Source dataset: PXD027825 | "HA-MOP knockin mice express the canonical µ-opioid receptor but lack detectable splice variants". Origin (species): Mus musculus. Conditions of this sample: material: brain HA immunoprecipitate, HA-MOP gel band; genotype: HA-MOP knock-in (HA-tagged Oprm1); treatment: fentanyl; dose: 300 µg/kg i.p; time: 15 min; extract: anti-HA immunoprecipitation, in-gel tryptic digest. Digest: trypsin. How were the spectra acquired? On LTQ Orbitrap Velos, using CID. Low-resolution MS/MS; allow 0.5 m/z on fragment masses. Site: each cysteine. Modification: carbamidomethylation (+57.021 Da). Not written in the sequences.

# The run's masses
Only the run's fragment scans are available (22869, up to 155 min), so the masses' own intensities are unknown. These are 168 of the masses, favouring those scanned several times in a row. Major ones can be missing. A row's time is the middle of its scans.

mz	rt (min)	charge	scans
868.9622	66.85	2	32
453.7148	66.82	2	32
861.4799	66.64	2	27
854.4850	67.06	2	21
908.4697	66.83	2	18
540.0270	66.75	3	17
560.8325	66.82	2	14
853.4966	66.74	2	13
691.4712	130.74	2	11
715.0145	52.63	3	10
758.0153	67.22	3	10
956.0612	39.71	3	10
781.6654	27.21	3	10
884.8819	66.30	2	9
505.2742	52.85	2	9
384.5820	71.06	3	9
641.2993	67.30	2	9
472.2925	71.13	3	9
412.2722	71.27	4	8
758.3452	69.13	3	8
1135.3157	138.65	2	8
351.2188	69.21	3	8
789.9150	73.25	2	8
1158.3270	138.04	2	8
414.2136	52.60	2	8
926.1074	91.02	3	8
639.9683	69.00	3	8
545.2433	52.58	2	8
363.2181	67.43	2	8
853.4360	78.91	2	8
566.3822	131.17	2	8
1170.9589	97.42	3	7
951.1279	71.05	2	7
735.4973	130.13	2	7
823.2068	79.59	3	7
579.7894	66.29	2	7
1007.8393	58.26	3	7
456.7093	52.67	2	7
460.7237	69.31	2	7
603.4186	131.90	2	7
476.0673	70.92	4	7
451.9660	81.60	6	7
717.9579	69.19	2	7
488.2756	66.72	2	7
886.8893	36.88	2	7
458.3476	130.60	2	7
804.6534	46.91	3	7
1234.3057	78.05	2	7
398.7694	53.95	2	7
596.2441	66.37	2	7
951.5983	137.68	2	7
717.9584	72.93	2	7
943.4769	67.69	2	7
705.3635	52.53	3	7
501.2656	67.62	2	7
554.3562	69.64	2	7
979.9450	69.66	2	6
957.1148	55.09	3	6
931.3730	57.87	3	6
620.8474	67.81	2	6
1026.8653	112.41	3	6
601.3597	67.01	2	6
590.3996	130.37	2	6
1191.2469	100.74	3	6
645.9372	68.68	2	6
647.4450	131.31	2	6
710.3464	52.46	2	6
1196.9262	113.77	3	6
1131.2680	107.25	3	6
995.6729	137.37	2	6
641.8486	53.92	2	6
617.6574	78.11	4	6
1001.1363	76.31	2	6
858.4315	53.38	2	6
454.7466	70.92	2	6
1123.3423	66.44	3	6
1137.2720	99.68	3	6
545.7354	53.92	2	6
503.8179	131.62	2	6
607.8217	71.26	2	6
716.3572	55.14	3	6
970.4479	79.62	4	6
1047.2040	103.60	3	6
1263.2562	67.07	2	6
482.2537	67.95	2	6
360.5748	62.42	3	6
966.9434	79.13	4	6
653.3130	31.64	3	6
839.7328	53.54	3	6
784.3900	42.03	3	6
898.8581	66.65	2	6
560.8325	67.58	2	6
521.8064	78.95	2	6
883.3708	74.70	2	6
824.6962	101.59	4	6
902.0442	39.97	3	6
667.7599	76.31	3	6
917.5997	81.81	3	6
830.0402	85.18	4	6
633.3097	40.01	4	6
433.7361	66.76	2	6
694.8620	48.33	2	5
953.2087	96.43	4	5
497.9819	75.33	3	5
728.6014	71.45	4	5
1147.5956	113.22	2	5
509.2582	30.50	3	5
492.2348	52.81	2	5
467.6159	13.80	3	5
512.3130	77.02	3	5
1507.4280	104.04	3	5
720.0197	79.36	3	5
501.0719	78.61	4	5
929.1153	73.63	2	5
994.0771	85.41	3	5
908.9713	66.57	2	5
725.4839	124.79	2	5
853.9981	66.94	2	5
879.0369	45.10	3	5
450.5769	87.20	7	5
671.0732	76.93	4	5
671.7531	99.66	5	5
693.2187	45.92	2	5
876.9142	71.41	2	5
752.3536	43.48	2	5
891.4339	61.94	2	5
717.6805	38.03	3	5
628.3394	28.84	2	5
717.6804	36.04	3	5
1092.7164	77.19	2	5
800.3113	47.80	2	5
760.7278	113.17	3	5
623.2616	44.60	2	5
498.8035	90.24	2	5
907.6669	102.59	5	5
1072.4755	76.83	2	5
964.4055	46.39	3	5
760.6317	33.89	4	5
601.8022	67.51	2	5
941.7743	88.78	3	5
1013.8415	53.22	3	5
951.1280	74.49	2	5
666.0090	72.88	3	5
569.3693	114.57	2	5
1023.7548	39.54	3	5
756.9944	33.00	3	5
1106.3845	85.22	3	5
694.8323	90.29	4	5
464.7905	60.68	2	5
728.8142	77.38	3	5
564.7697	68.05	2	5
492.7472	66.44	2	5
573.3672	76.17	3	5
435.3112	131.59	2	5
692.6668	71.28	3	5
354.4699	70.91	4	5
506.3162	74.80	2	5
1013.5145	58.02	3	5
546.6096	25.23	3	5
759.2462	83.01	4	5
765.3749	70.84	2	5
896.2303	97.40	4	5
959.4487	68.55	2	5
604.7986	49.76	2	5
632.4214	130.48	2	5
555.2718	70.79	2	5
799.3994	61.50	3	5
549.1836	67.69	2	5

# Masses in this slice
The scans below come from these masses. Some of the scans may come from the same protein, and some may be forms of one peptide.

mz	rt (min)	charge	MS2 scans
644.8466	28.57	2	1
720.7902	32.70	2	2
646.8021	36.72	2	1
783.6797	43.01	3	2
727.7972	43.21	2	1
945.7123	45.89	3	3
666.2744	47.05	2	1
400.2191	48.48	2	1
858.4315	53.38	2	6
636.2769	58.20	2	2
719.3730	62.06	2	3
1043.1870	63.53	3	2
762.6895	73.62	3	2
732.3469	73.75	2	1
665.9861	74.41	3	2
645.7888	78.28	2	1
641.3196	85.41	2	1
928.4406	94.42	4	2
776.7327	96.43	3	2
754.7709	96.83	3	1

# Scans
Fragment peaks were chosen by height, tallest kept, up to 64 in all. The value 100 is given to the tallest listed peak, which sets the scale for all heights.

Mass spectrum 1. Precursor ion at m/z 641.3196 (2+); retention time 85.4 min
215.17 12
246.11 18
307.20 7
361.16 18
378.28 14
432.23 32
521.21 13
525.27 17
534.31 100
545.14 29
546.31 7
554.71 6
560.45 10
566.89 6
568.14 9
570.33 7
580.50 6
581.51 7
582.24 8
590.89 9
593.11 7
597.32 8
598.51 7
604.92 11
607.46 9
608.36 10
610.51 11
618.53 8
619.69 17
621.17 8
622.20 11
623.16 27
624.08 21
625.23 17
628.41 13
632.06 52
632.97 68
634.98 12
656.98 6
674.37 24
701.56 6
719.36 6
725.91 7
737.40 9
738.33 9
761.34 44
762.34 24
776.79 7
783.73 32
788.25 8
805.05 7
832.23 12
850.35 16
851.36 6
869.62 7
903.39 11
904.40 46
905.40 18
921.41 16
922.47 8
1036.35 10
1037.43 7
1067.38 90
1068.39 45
Suggested sequence: TLYE[Methyl]SELADAR
Certainty: fairly high
Peak identities:
- 246.11: y2
- 361.16: y3
- 432.23: y4
- 545.14: y5
- 674.37: y6
- 761.34: y7
- 904.40: y8
- 1067.38: y9
- 534.31: y9++
- 590.89: y10++
- 215.17: b2
- 378.28: b3
- 521.21: b4
- 608.36: b5
- 737.40: b6
- 850.35: b7
- 921.41: b8
- 1036.35: b9
- 719.36: b6-H2O
- 903.39: b8-H2O
- 632.06: parent-H2O++
- 546.31: y5 isotope
- 762.34: y7 isotope
- 851.36: b7 isotope
- 905.40: y8 isotope
- 922.47: b8 isotope
- 1037.43: b9 isotope
- 1068.39: y9 isotope

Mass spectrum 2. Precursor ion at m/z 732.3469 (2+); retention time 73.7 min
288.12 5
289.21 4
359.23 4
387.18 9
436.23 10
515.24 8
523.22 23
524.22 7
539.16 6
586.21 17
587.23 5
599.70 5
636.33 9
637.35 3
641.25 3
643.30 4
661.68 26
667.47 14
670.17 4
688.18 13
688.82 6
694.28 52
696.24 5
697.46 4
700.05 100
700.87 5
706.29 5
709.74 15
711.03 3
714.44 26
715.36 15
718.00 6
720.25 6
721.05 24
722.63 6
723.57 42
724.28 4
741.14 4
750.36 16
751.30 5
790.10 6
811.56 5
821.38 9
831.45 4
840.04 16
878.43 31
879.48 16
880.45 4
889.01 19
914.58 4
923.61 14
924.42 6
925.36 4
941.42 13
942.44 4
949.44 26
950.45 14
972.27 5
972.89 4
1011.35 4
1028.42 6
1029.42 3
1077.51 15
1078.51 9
Suggested sequence: DGDVQAGANLSFNR
Certainty: high
Peak identities:
- 436.23: y3
- 523.22: y4
- 636.33: y5
- 750.36: y6
- 821.38: y7
- 878.43: y8
- 949.44: y9
- 1077.51: y10
- 288.12: b3
- 387.18: b4
- 515.24: b5
- 586.21: b6
- 643.30: b7
- 941.42: b10
- 1028.42: b11
- 696.24: b8-H2O
- 1011.35: b11-NH3
- 723.57: parent-H2O++
- 524.22: y4 isotope
- 587.23: b6 isotope
- 637.35: y5 isotope
- 751.30: y6 isotope
- 879.48: y8 isotope
- 942.44: b10 isotope
- 950.45: y9 isotope
- 1029.42: b11 isotope
- 1078.51: y10 isotope

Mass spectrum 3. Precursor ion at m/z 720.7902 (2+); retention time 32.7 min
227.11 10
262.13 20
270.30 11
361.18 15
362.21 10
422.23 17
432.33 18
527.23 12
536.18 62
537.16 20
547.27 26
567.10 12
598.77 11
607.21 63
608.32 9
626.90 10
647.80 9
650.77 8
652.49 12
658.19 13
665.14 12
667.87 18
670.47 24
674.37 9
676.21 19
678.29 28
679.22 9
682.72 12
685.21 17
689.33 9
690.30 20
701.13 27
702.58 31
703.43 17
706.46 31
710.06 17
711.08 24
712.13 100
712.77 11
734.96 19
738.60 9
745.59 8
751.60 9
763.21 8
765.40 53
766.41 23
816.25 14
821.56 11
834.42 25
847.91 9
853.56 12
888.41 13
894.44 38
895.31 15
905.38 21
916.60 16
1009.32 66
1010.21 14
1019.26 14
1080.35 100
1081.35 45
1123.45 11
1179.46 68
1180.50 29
Suggested sequence: TCVADESAANCDK
Certainty: high
Peak identities:
- 422.23: y3
- 536.18: y4
- 607.21: y5
- 678.29: y6
- 765.40: y7
- 894.44: y8
- 1009.32: y9
- 1080.35: y10
- 1179.46: y11
- 670.47: y12++
- 361.18: b3
- 432.33: b4
- 547.27: b5
- 676.21: b6
- 763.21: b7
- 834.42: b8
- 905.38: b9
- 658.19: b6-H2O
- 816.25: b8-H2O
- 262.13: b2 or y2
- 712.13: parent-H2O++
- 537.16: y4 isotope
- 608.32: y5 isotope
- 679.22: y6 isotope
- 766.41: y7 isotope
- 895.31: y8 isotope
- 1010.21: y9 isotope
- 1081.35: y10 isotope
- 1180.50: y11 isotope

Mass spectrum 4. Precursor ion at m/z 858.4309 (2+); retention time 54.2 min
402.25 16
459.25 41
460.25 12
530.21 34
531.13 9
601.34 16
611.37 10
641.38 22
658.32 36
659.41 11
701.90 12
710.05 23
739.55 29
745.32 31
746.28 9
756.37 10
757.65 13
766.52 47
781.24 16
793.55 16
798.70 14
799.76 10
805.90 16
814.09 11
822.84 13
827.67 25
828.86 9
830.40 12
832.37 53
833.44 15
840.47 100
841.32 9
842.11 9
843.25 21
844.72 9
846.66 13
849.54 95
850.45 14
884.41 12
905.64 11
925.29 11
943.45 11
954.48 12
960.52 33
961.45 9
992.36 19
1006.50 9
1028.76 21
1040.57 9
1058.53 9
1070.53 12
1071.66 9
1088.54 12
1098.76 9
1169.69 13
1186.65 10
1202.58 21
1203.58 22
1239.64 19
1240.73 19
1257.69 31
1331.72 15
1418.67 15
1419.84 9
Suggested sequence: LALSQ[Deamidated]NQQSSGAAGPTGK
Certainty: low
Not ruled out: LALSQN[Deamidated]QQSSGAAGPTGK - low
Same sequence; the site is what is uncertain.
Peak identities, assuming the first:
- 402.25: y4
- 459.25: y5
- 530.21: y6
- 601.34: y7
- 658.32: y8
- 745.32: y9
- 832.37: y10
- 960.52: y11
- 1088.54: y12
- 1202.58: y13
- 1331.72: y14
- 1418.67: y15
- 710.05: y15++
- 766.52: y16++
- 756.37: b7
- 884.41: b8
- 1058.53: b10
- 1186.65: b12
- 1257.69: b13
- 1070.53: y12-H2O
- 611.37: b6-NH3
- 954.48: b9-NH3
- 1040.57: b10-H2O
- 1239.64: b13-H2O
- 943.45: y11-NH3 or a9
- 849.54: parent-H2O++
- 460.25: y5 isotope
- 531.13: y6 isotope
- 659.41: y8 isotope
- 746.28: y9 isotope
- 833.44: y10 isotope
- 961.45: y11 isotope
- 1071.66: y12-H2O isotope
- 1419.84: y15 isotope

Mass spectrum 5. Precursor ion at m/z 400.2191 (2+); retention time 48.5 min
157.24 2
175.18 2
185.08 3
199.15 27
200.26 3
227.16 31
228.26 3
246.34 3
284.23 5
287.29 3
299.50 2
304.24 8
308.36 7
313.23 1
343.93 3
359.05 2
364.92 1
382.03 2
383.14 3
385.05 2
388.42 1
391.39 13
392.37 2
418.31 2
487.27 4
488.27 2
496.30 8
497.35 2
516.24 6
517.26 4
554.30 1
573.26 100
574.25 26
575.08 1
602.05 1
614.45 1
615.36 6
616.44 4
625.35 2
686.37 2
Suggested sequence: LLGPDER
Certainty: high
Peak identities:
- 175.18: y1
- 304.24: y2
- 516.24: y4
- 573.26: y5
- 686.37: y6
- 227.16: b2
- 284.23: b3
- 496.30: b5
- 625.35: b6
- 199.15: a2
- 391.39: parent-H2O++
- 497.35: b5 isotope
- 574.25: y5 isotope

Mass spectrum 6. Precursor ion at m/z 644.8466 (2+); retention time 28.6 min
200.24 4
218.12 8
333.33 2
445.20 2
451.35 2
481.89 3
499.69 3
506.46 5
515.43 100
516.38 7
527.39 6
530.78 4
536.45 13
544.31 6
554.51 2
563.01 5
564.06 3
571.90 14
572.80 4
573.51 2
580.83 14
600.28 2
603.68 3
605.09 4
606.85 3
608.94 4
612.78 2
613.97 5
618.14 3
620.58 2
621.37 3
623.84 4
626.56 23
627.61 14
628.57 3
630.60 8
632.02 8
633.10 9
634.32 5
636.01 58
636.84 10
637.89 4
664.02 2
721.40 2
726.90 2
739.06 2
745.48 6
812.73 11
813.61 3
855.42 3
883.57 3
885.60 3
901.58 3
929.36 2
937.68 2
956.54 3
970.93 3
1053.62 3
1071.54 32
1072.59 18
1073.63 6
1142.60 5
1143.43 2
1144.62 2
Suggested sequence: GSDKRPTLTDAK
Certainty: high
Peak identities:
- 218.12: y2
- 333.33: y3
- 745.48: y7
- 901.58: y8
- 451.35: y8++
- 515.43: y9++
- 1144.62: y10
- 544.31: b5
- 855.42: b8
- 956.54: b9
- 1071.54: b10
- 536.45: b10++
- 1142.60: b11
- 571.90: b11++
- 200.24: y2-H2O
- 883.57: y8-H2O
- 1053.62: b10-H2O
- 636.01: parent-H2O++
- 1072.59: b10 isotope
- 1143.43: b11 isotope

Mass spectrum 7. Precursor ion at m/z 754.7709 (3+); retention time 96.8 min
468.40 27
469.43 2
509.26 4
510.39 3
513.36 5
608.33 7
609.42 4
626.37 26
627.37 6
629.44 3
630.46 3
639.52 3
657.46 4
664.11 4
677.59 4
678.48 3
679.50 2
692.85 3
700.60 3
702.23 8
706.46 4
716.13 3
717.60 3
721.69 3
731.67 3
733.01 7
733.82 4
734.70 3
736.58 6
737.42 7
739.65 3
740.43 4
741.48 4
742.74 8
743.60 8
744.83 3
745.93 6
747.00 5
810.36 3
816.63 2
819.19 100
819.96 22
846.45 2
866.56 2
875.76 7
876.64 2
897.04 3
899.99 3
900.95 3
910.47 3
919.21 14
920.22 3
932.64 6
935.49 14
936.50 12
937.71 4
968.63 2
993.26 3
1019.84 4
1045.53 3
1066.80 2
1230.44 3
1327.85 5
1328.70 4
Suggested sequence: IGGVVSLPQGPPPQPPPTIVVGR
Certainty: fairly high
Peak identities:
- 935.49: y9
- 468.40: y9++
- 629.44: y12++
- 819.19: y16++
- 919.21: y18++
- 968.63: y19++
- 513.36: b6
- 626.37: b7
- 1327.85: b14
- 1328.70: b14 isotope

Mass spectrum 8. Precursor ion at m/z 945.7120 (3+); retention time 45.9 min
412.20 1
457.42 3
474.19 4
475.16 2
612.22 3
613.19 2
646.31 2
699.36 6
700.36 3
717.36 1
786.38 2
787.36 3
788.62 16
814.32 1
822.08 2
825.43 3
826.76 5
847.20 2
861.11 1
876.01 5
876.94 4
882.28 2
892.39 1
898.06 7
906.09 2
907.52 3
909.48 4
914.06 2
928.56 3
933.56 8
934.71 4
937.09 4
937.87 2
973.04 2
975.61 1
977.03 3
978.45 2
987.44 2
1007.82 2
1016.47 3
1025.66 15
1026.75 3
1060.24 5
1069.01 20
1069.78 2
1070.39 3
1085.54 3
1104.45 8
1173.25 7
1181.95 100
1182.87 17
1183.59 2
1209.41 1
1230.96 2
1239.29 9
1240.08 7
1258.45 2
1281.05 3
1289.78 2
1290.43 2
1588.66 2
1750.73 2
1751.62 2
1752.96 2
Suggested sequence: GSLTDPGASPSN[Deamidated]GCQDSTDTESNHEDR
Certainty: fairly high
Peak identities:
- 987.44: y8
- 1750.73: y15
- 876.01: y15++
- 933.56: y16++
- 977.03: y17++
- 1025.66: y18++
- 1069.01: y19++
- 1104.45: y20++
- 1181.95: y22++
- 1239.29: y23++
- 1289.78: y24++
- 474.19: b5
- 699.36: b8
- 786.38: b9
- 1085.54: b12
- 1016.47: y18-H2O++
- 700.36: b8 isotope
- 1751.62: y15 isotope

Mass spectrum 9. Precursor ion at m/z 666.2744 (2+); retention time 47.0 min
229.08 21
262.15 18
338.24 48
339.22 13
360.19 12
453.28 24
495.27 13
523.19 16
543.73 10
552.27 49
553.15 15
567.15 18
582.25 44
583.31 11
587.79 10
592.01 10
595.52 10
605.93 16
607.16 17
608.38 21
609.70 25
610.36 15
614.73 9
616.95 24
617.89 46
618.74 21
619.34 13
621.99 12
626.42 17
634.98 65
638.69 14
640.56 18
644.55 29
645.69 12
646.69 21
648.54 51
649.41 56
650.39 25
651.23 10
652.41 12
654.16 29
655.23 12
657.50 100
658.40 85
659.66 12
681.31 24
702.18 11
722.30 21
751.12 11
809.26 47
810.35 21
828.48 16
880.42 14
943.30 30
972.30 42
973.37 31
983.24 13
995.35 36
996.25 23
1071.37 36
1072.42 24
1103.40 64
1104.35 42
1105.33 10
Suggested sequence: VEMYSDEESSR
Certainty: high
Peak identities:
- 262.15: y2
- 607.16: y5
- 722.30: y6
- 809.26: y7
- 972.30: y8
- 1103.40: y9
- 552.27: y9++
- 616.95: y10++
- 229.08: b2
- 360.19: b3
- 523.19: b4
- 610.36: b5
- 983.24: b8
- 495.27: a4
- 657.50: parent-H2O++
- 810.35: y7 isotope
- 973.37: y8 isotope
- 1104.35: y9 isotope

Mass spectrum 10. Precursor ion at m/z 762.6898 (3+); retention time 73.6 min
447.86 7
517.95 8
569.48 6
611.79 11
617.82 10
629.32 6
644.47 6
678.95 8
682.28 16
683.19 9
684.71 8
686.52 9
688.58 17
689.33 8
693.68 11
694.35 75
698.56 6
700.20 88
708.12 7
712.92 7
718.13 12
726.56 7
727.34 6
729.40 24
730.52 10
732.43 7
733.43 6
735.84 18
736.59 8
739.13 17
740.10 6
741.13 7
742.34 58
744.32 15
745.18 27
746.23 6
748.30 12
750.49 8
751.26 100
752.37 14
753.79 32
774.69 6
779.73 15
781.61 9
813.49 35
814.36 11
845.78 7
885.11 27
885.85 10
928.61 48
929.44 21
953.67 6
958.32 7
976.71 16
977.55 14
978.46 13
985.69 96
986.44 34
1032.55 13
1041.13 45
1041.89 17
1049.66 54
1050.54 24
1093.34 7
Suggested sequence: TSQNSE[Methyl]LNNM[Oxidation]QDLVEDYKK
Certainty: fairly high
Peak identities:
- 682.28: y5
- 781.61: y6
- 447.86: y7++
- 569.48: y9++
- 813.49: y13++
- 885.11: y14++
- 928.61: y15++
- 985.69: y16++
- 1049.66: y17++
- 1093.34: y18++
- 753.79: b13++
- 744.32: b13-H2O++
- 700.20: y11++ or y17+++
- 683.19: y5 isotope

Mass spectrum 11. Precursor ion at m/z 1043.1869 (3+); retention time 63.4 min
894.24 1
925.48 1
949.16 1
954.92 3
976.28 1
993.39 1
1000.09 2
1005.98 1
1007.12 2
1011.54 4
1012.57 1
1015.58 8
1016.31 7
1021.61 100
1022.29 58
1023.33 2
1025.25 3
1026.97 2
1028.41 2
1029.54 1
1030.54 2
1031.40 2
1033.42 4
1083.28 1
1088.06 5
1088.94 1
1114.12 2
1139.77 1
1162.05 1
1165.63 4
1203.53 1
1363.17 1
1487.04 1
Suggested sequence: LSPSPSSRITISRATSSSSSSSGVGM[Oxidation]SVGQGR isolated at M+1
Certainty: low
Peak identities:
- 1033.42: y11-NH3

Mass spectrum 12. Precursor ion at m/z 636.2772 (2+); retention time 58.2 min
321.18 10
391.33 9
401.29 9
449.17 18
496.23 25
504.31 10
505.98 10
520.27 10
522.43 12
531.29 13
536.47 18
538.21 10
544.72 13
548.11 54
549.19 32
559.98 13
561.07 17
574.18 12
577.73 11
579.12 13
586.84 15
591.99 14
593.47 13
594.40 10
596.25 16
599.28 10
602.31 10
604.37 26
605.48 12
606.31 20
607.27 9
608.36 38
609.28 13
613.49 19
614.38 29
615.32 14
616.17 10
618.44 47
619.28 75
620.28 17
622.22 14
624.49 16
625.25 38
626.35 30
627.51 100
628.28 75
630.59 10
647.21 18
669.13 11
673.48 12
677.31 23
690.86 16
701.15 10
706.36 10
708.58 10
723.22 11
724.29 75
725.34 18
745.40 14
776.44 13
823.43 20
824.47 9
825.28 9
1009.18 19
Suggested sequence: FDDAVVQ[Deamidated]SDM[Oxidation]K
Certainty: high
Peak identities:
- 496.23: y4
- 625.25: y5
- 724.29: y6
- 823.43: y7
- 449.17: b4
- 548.11: b5
- 647.21: b6
- 627.51: parent-H2O++
- 725.34: y6 isotope
- 824.47: y7 isotope

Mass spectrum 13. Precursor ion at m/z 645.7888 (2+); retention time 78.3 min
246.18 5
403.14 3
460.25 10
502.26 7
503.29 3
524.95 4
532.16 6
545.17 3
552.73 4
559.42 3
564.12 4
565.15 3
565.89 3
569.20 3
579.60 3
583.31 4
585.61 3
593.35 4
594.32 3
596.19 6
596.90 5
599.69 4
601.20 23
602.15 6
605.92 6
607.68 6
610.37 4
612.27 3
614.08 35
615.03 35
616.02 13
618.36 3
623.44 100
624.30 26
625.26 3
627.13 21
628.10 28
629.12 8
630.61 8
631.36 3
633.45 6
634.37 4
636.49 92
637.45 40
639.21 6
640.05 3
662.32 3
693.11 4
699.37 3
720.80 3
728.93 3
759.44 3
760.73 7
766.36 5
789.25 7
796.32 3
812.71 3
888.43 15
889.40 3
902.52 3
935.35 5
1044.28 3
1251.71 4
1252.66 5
Suggested sequence: ADSEEEGAVELAA
Certainty: fairly high
Peak identities:
- 502.26: y5
- 759.44: y8
- 888.43: y9
- 532.16: b5
- 789.25: b8
- 612.27: y7-H2O
- 246.18: a3
- 636.49: parent-H2O++
- 503.29: y5 isotope
- 889.40: y9 isotope

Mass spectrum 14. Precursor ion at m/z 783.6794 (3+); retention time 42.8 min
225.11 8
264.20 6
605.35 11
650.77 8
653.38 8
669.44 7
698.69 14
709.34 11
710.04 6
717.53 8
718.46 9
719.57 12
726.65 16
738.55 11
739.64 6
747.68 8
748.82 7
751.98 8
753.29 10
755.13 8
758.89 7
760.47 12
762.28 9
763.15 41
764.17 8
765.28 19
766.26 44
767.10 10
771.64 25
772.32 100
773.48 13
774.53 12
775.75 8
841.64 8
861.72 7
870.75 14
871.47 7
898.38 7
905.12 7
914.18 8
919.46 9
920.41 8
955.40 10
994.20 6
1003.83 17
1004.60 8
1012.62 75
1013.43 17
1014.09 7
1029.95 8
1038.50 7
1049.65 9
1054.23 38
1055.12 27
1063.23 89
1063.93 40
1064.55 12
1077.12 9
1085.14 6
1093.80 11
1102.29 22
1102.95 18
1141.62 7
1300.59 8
Suggested sequence: SHTGERPFHCNQCGASFTQK
Certainty: high
Peak identities:
- 738.55: y7
- 898.38: y8
- 1300.59: y11
- 719.57: y12++
- 841.64: y14++
- 919.46: y15++
- 1012.62: y17++
- 1063.23: y18++
- 709.34: y18+++
- 225.11: b2
- 765.28: b7
- 1049.65: b9
- 605.35: b10++
- 726.65: b12++
- 870.75: b15++
- 914.18: b16++
- 1102.29: b19++
- 1054.23: y18-H2O++
- 653.38: b11-H2O++
- 717.53: b12-H2O++
- 739.64: y7 isotope

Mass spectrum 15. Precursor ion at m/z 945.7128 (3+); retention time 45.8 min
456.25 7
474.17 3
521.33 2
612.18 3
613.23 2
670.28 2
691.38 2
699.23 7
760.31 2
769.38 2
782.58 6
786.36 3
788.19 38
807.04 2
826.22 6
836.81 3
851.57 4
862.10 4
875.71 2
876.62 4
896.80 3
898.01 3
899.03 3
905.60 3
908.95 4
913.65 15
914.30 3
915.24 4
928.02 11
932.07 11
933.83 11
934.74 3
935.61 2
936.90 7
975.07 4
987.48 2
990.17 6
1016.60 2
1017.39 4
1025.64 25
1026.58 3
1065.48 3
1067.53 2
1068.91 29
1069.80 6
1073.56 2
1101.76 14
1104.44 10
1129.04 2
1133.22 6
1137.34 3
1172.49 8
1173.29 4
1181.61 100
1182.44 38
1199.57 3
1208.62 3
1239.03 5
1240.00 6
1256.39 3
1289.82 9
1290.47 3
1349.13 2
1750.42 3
The same precursor as scan 8 and at about the same time. Recurring here: that scan's y8, y16++, y18++, y19++, y20++, y22++, y23++ and y24++.
Suggested sequence: GSLTDPGASPSN[Deamidated]GCQDSTDTESNHEDR
Certainty: fairly high
Peak identities:
- 670.28: y5
- 987.48: y8
- 1290.47: y11
- 933.83: y16++
- 1025.64: y18++
- 1068.91: y19++
- 1104.44: y20++
- 1133.22: y21++
- 1181.61: y22++
- 788.19: y22+++
- 1239.03: y23++
- 1289.82: y24++
- 474.17: b5
- 699.23: b8
- 786.36: b9
- 1172.49: y22-H2O++
- 456.25: b5-H2O
- 1067.53: b12-H2O

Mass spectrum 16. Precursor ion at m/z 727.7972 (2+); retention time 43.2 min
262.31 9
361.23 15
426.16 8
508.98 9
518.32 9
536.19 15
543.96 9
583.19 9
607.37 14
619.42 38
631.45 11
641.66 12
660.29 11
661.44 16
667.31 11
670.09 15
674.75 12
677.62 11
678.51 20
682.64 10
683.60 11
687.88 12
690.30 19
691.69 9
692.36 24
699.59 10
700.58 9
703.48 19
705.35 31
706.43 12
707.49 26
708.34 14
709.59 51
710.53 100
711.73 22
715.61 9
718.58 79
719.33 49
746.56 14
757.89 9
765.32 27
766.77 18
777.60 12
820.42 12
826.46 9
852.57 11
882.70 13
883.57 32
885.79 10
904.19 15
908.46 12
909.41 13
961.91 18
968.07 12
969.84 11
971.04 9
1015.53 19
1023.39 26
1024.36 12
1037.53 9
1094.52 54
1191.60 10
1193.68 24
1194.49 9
Compared with scan 3, the neutral mass is about 14.01 Da heavier. Shared peaks include scan 3's b3, y4, y5, y6 and y7. Shifted by that mass, divided by the ion's charge: scan 3's b6 to 690.30, y8 to 908.46, y9 to 1023.39, y10 to 1094.52, y12++ to 677.62.
Suggested sequence: TCVADE[Methyl]SAANCDK
Certainty: fairly high
Peak identities:
- 536.19: y4
- 607.37: y5
- 678.51: y6
- 765.32: y7
- 908.46: y8
- 1023.39: y9
- 1094.52: y10
- 677.62: y12++
- 361.23: b3
- 690.30: b6
- 518.32: y4-H2O
- 1015.53: b10-H2O
- 262.31: y2 or b2
- 1193.68: y11 or b11
- 718.58: parent-H2O++
- 1024.36: y9 isotope

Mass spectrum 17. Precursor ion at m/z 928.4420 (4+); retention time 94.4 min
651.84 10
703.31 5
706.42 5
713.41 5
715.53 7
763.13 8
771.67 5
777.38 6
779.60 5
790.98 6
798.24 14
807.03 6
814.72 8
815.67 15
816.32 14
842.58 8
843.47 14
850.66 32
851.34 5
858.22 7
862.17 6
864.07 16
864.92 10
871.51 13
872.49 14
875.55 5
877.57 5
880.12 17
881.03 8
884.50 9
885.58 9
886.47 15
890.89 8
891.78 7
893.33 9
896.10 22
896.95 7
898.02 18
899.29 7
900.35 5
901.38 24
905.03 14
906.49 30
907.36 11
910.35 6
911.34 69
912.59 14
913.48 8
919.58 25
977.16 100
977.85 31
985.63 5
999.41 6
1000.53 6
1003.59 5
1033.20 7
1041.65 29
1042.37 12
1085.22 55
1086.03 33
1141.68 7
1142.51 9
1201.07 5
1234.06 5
Suggested sequence: LLDKDDSVIVEDSLSEPLGYCDGSGPEPHSPGGIR
Certainty: fairly high
Peak identities:
- 843.47: y16++
- 977.16: y19++
- 651.84: y19+++
- 1041.65: y20++
- 1085.22: y21++
- 1141.68: y22++
- 905.03: y26+++
- 886.47: b8
- 999.41: b9
- 815.67: b15++
- 880.12: b16++
- 919.58: b17-H2O++ or y18-H2O++

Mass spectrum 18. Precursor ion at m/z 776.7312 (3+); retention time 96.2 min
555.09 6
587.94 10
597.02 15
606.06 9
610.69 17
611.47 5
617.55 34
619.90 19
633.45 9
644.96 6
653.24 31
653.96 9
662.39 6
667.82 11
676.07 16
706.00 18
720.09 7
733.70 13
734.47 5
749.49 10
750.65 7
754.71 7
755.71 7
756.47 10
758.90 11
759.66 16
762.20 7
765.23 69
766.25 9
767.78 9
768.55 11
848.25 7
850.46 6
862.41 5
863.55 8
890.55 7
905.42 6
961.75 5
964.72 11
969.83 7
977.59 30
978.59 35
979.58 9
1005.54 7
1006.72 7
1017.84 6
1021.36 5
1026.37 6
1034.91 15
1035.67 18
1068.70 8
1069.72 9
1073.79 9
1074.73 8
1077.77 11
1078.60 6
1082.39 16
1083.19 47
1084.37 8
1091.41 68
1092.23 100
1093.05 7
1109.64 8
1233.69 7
Suggested sequence: unknown

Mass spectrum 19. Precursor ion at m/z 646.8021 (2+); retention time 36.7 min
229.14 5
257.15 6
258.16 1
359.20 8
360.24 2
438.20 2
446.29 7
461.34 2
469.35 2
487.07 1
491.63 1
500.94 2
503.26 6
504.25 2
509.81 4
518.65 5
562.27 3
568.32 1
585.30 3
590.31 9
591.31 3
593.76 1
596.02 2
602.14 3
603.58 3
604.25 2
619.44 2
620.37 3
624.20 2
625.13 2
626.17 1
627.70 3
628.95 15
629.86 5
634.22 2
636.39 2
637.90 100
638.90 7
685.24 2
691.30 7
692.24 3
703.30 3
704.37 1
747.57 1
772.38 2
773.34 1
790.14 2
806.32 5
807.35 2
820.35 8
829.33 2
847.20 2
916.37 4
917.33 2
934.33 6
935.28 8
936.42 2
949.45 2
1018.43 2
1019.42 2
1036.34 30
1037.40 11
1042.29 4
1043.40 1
Suggested sequence: LE[Methyl]TEDTSGSPSR
Certainty: fairly high
Peak identities:
- 359.20: y3
- 446.29: y4
- 503.26: y5
- 590.31: y6
- 691.30: y7
- 806.32: y8
- 935.28: y9
- 1036.34: y10
- 257.15: b2
- 602.14: b5
- 703.30: b6
- 847.20: b8
- 934.33: b9
- 469.35: b4-H2O
- 829.33: b8-H2O
- 916.37: b9-H2O
- 229.14: a2
- 637.90: parent-H2O++
- 360.24: y3 isotope
- 504.25: y5 isotope
- 591.31: y6 isotope
- 692.24: y7 isotope
- 704.37: b6 isotope
- 807.35: y8 isotope
- 936.42: y9 isotope
- 1037.40: y10 isotope

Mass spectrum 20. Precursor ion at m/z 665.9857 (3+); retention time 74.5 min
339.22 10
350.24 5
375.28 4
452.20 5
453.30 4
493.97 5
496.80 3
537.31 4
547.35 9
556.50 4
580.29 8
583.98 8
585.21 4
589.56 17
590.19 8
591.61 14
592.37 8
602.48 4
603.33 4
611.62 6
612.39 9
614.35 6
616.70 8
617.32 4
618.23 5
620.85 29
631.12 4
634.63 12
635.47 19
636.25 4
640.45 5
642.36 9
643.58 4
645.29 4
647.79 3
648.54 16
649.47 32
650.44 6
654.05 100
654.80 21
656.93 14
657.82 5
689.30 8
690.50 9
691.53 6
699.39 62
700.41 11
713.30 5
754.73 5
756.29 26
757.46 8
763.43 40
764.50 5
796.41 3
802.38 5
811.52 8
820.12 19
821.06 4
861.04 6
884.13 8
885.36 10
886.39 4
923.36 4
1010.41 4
Suggested sequence: unidentified

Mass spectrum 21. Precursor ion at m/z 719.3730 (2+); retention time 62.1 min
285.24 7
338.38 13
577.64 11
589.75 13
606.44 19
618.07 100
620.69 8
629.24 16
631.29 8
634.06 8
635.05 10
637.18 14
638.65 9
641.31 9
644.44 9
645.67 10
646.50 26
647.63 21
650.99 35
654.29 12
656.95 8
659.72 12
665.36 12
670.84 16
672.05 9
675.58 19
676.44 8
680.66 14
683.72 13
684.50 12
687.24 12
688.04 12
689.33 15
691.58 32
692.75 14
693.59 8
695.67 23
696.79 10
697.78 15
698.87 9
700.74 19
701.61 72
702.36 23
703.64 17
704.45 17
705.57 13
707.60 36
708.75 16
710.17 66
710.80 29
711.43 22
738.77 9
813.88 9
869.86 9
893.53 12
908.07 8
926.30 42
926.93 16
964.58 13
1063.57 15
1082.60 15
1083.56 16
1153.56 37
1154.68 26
Suggested sequence: HFAGPHFVAVNNK
Certainty: high
Peak identities:
- 644.44: y6
- 1082.60: y10
- 1153.56: y11
- 650.99: y12++
- 285.24: b2
- 893.53: b8
- 964.58: b9
- 1063.57: b10
- 629.24: b6-H2O
- 710.17: parent-H2O++
- 1154.68: y11 isotope

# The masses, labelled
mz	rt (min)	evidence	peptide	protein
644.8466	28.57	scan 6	GSDKRPTLTDAK	Dgkb
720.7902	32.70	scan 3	TCVADESAANCDK	Alb
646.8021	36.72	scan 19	LE[Methyl]TEDTSGSPSR	Lmnb2
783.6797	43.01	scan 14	SHTGERPFHCNQCGASFTQK	Ikzf4 (or a close relative)
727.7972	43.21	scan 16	TCVADE[Methyl]SAANCDK	Alb
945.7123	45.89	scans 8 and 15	GSLTDPGASPSN[Deamidated]GCQDSTDTESNHEDR	Ikzf4
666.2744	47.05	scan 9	VEMYSDEESSR	Ikzf4
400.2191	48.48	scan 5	LLGPDER	Ikzf4
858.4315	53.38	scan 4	LALSQ[Deamidated]NQQSSGAAGPTGK (site uncertain)	Luc7l3
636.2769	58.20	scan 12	FDDAVVQ[Deamidated]SDM[Oxidation]K	Hspa8
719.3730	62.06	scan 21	HFAGPHFVAVNNK	Trim3
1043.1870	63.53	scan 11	LSPSPSSRITISRATSSSSSSSGVGM[Oxidation]SVGQGR isolated at M+1 (only a guess)	Lmnb2, if the peptide is right
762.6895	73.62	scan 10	TSQNSE[Methyl]LNNM[Oxidation]QDLVEDYKK	KRT2 of Homo sapiens (or a close relative), a contaminant
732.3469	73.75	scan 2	DGDVQAGANLSFNR	Dync1i1
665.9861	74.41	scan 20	not assigned	-
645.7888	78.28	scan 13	ADSEEEGAVELAA	Dync1i1
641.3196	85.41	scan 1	TLYE[Methyl]SELADAR	Lmnb2
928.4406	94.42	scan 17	LLDKDDSVIVEDSLSEPLGYCDGSGPEPHSPGGIR	Ikzf4
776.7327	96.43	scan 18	not assigned	-
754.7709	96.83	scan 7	IGGVVSLPQGPPPQPPPTIVVGR	Ikzf4

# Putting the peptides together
- Scans 1 and 19: 2 peptides of Lamin-B2 (Lmnb2, P21619). These scans cover residues 72-82 and 419-430 of its 596 residues. Scan 11 may belong here too.
- Scans 2 and 13: 2 peptides of Cytoplasmic dynein 1 intermediate chain 1 (Dync1i1, O88485). These scans cover residues 247-260 and 616-628 of its 628 residues.
- Scans 5, 7, 8, 9, 14, 15 and 17: 6 peptides of Zinc finger protein Eos (Ikzf4, Q8C208). These scans cover residues 101-153, 180-199 and 441-490 of its 586 residues. 1 of the peptides could also come from a close relative.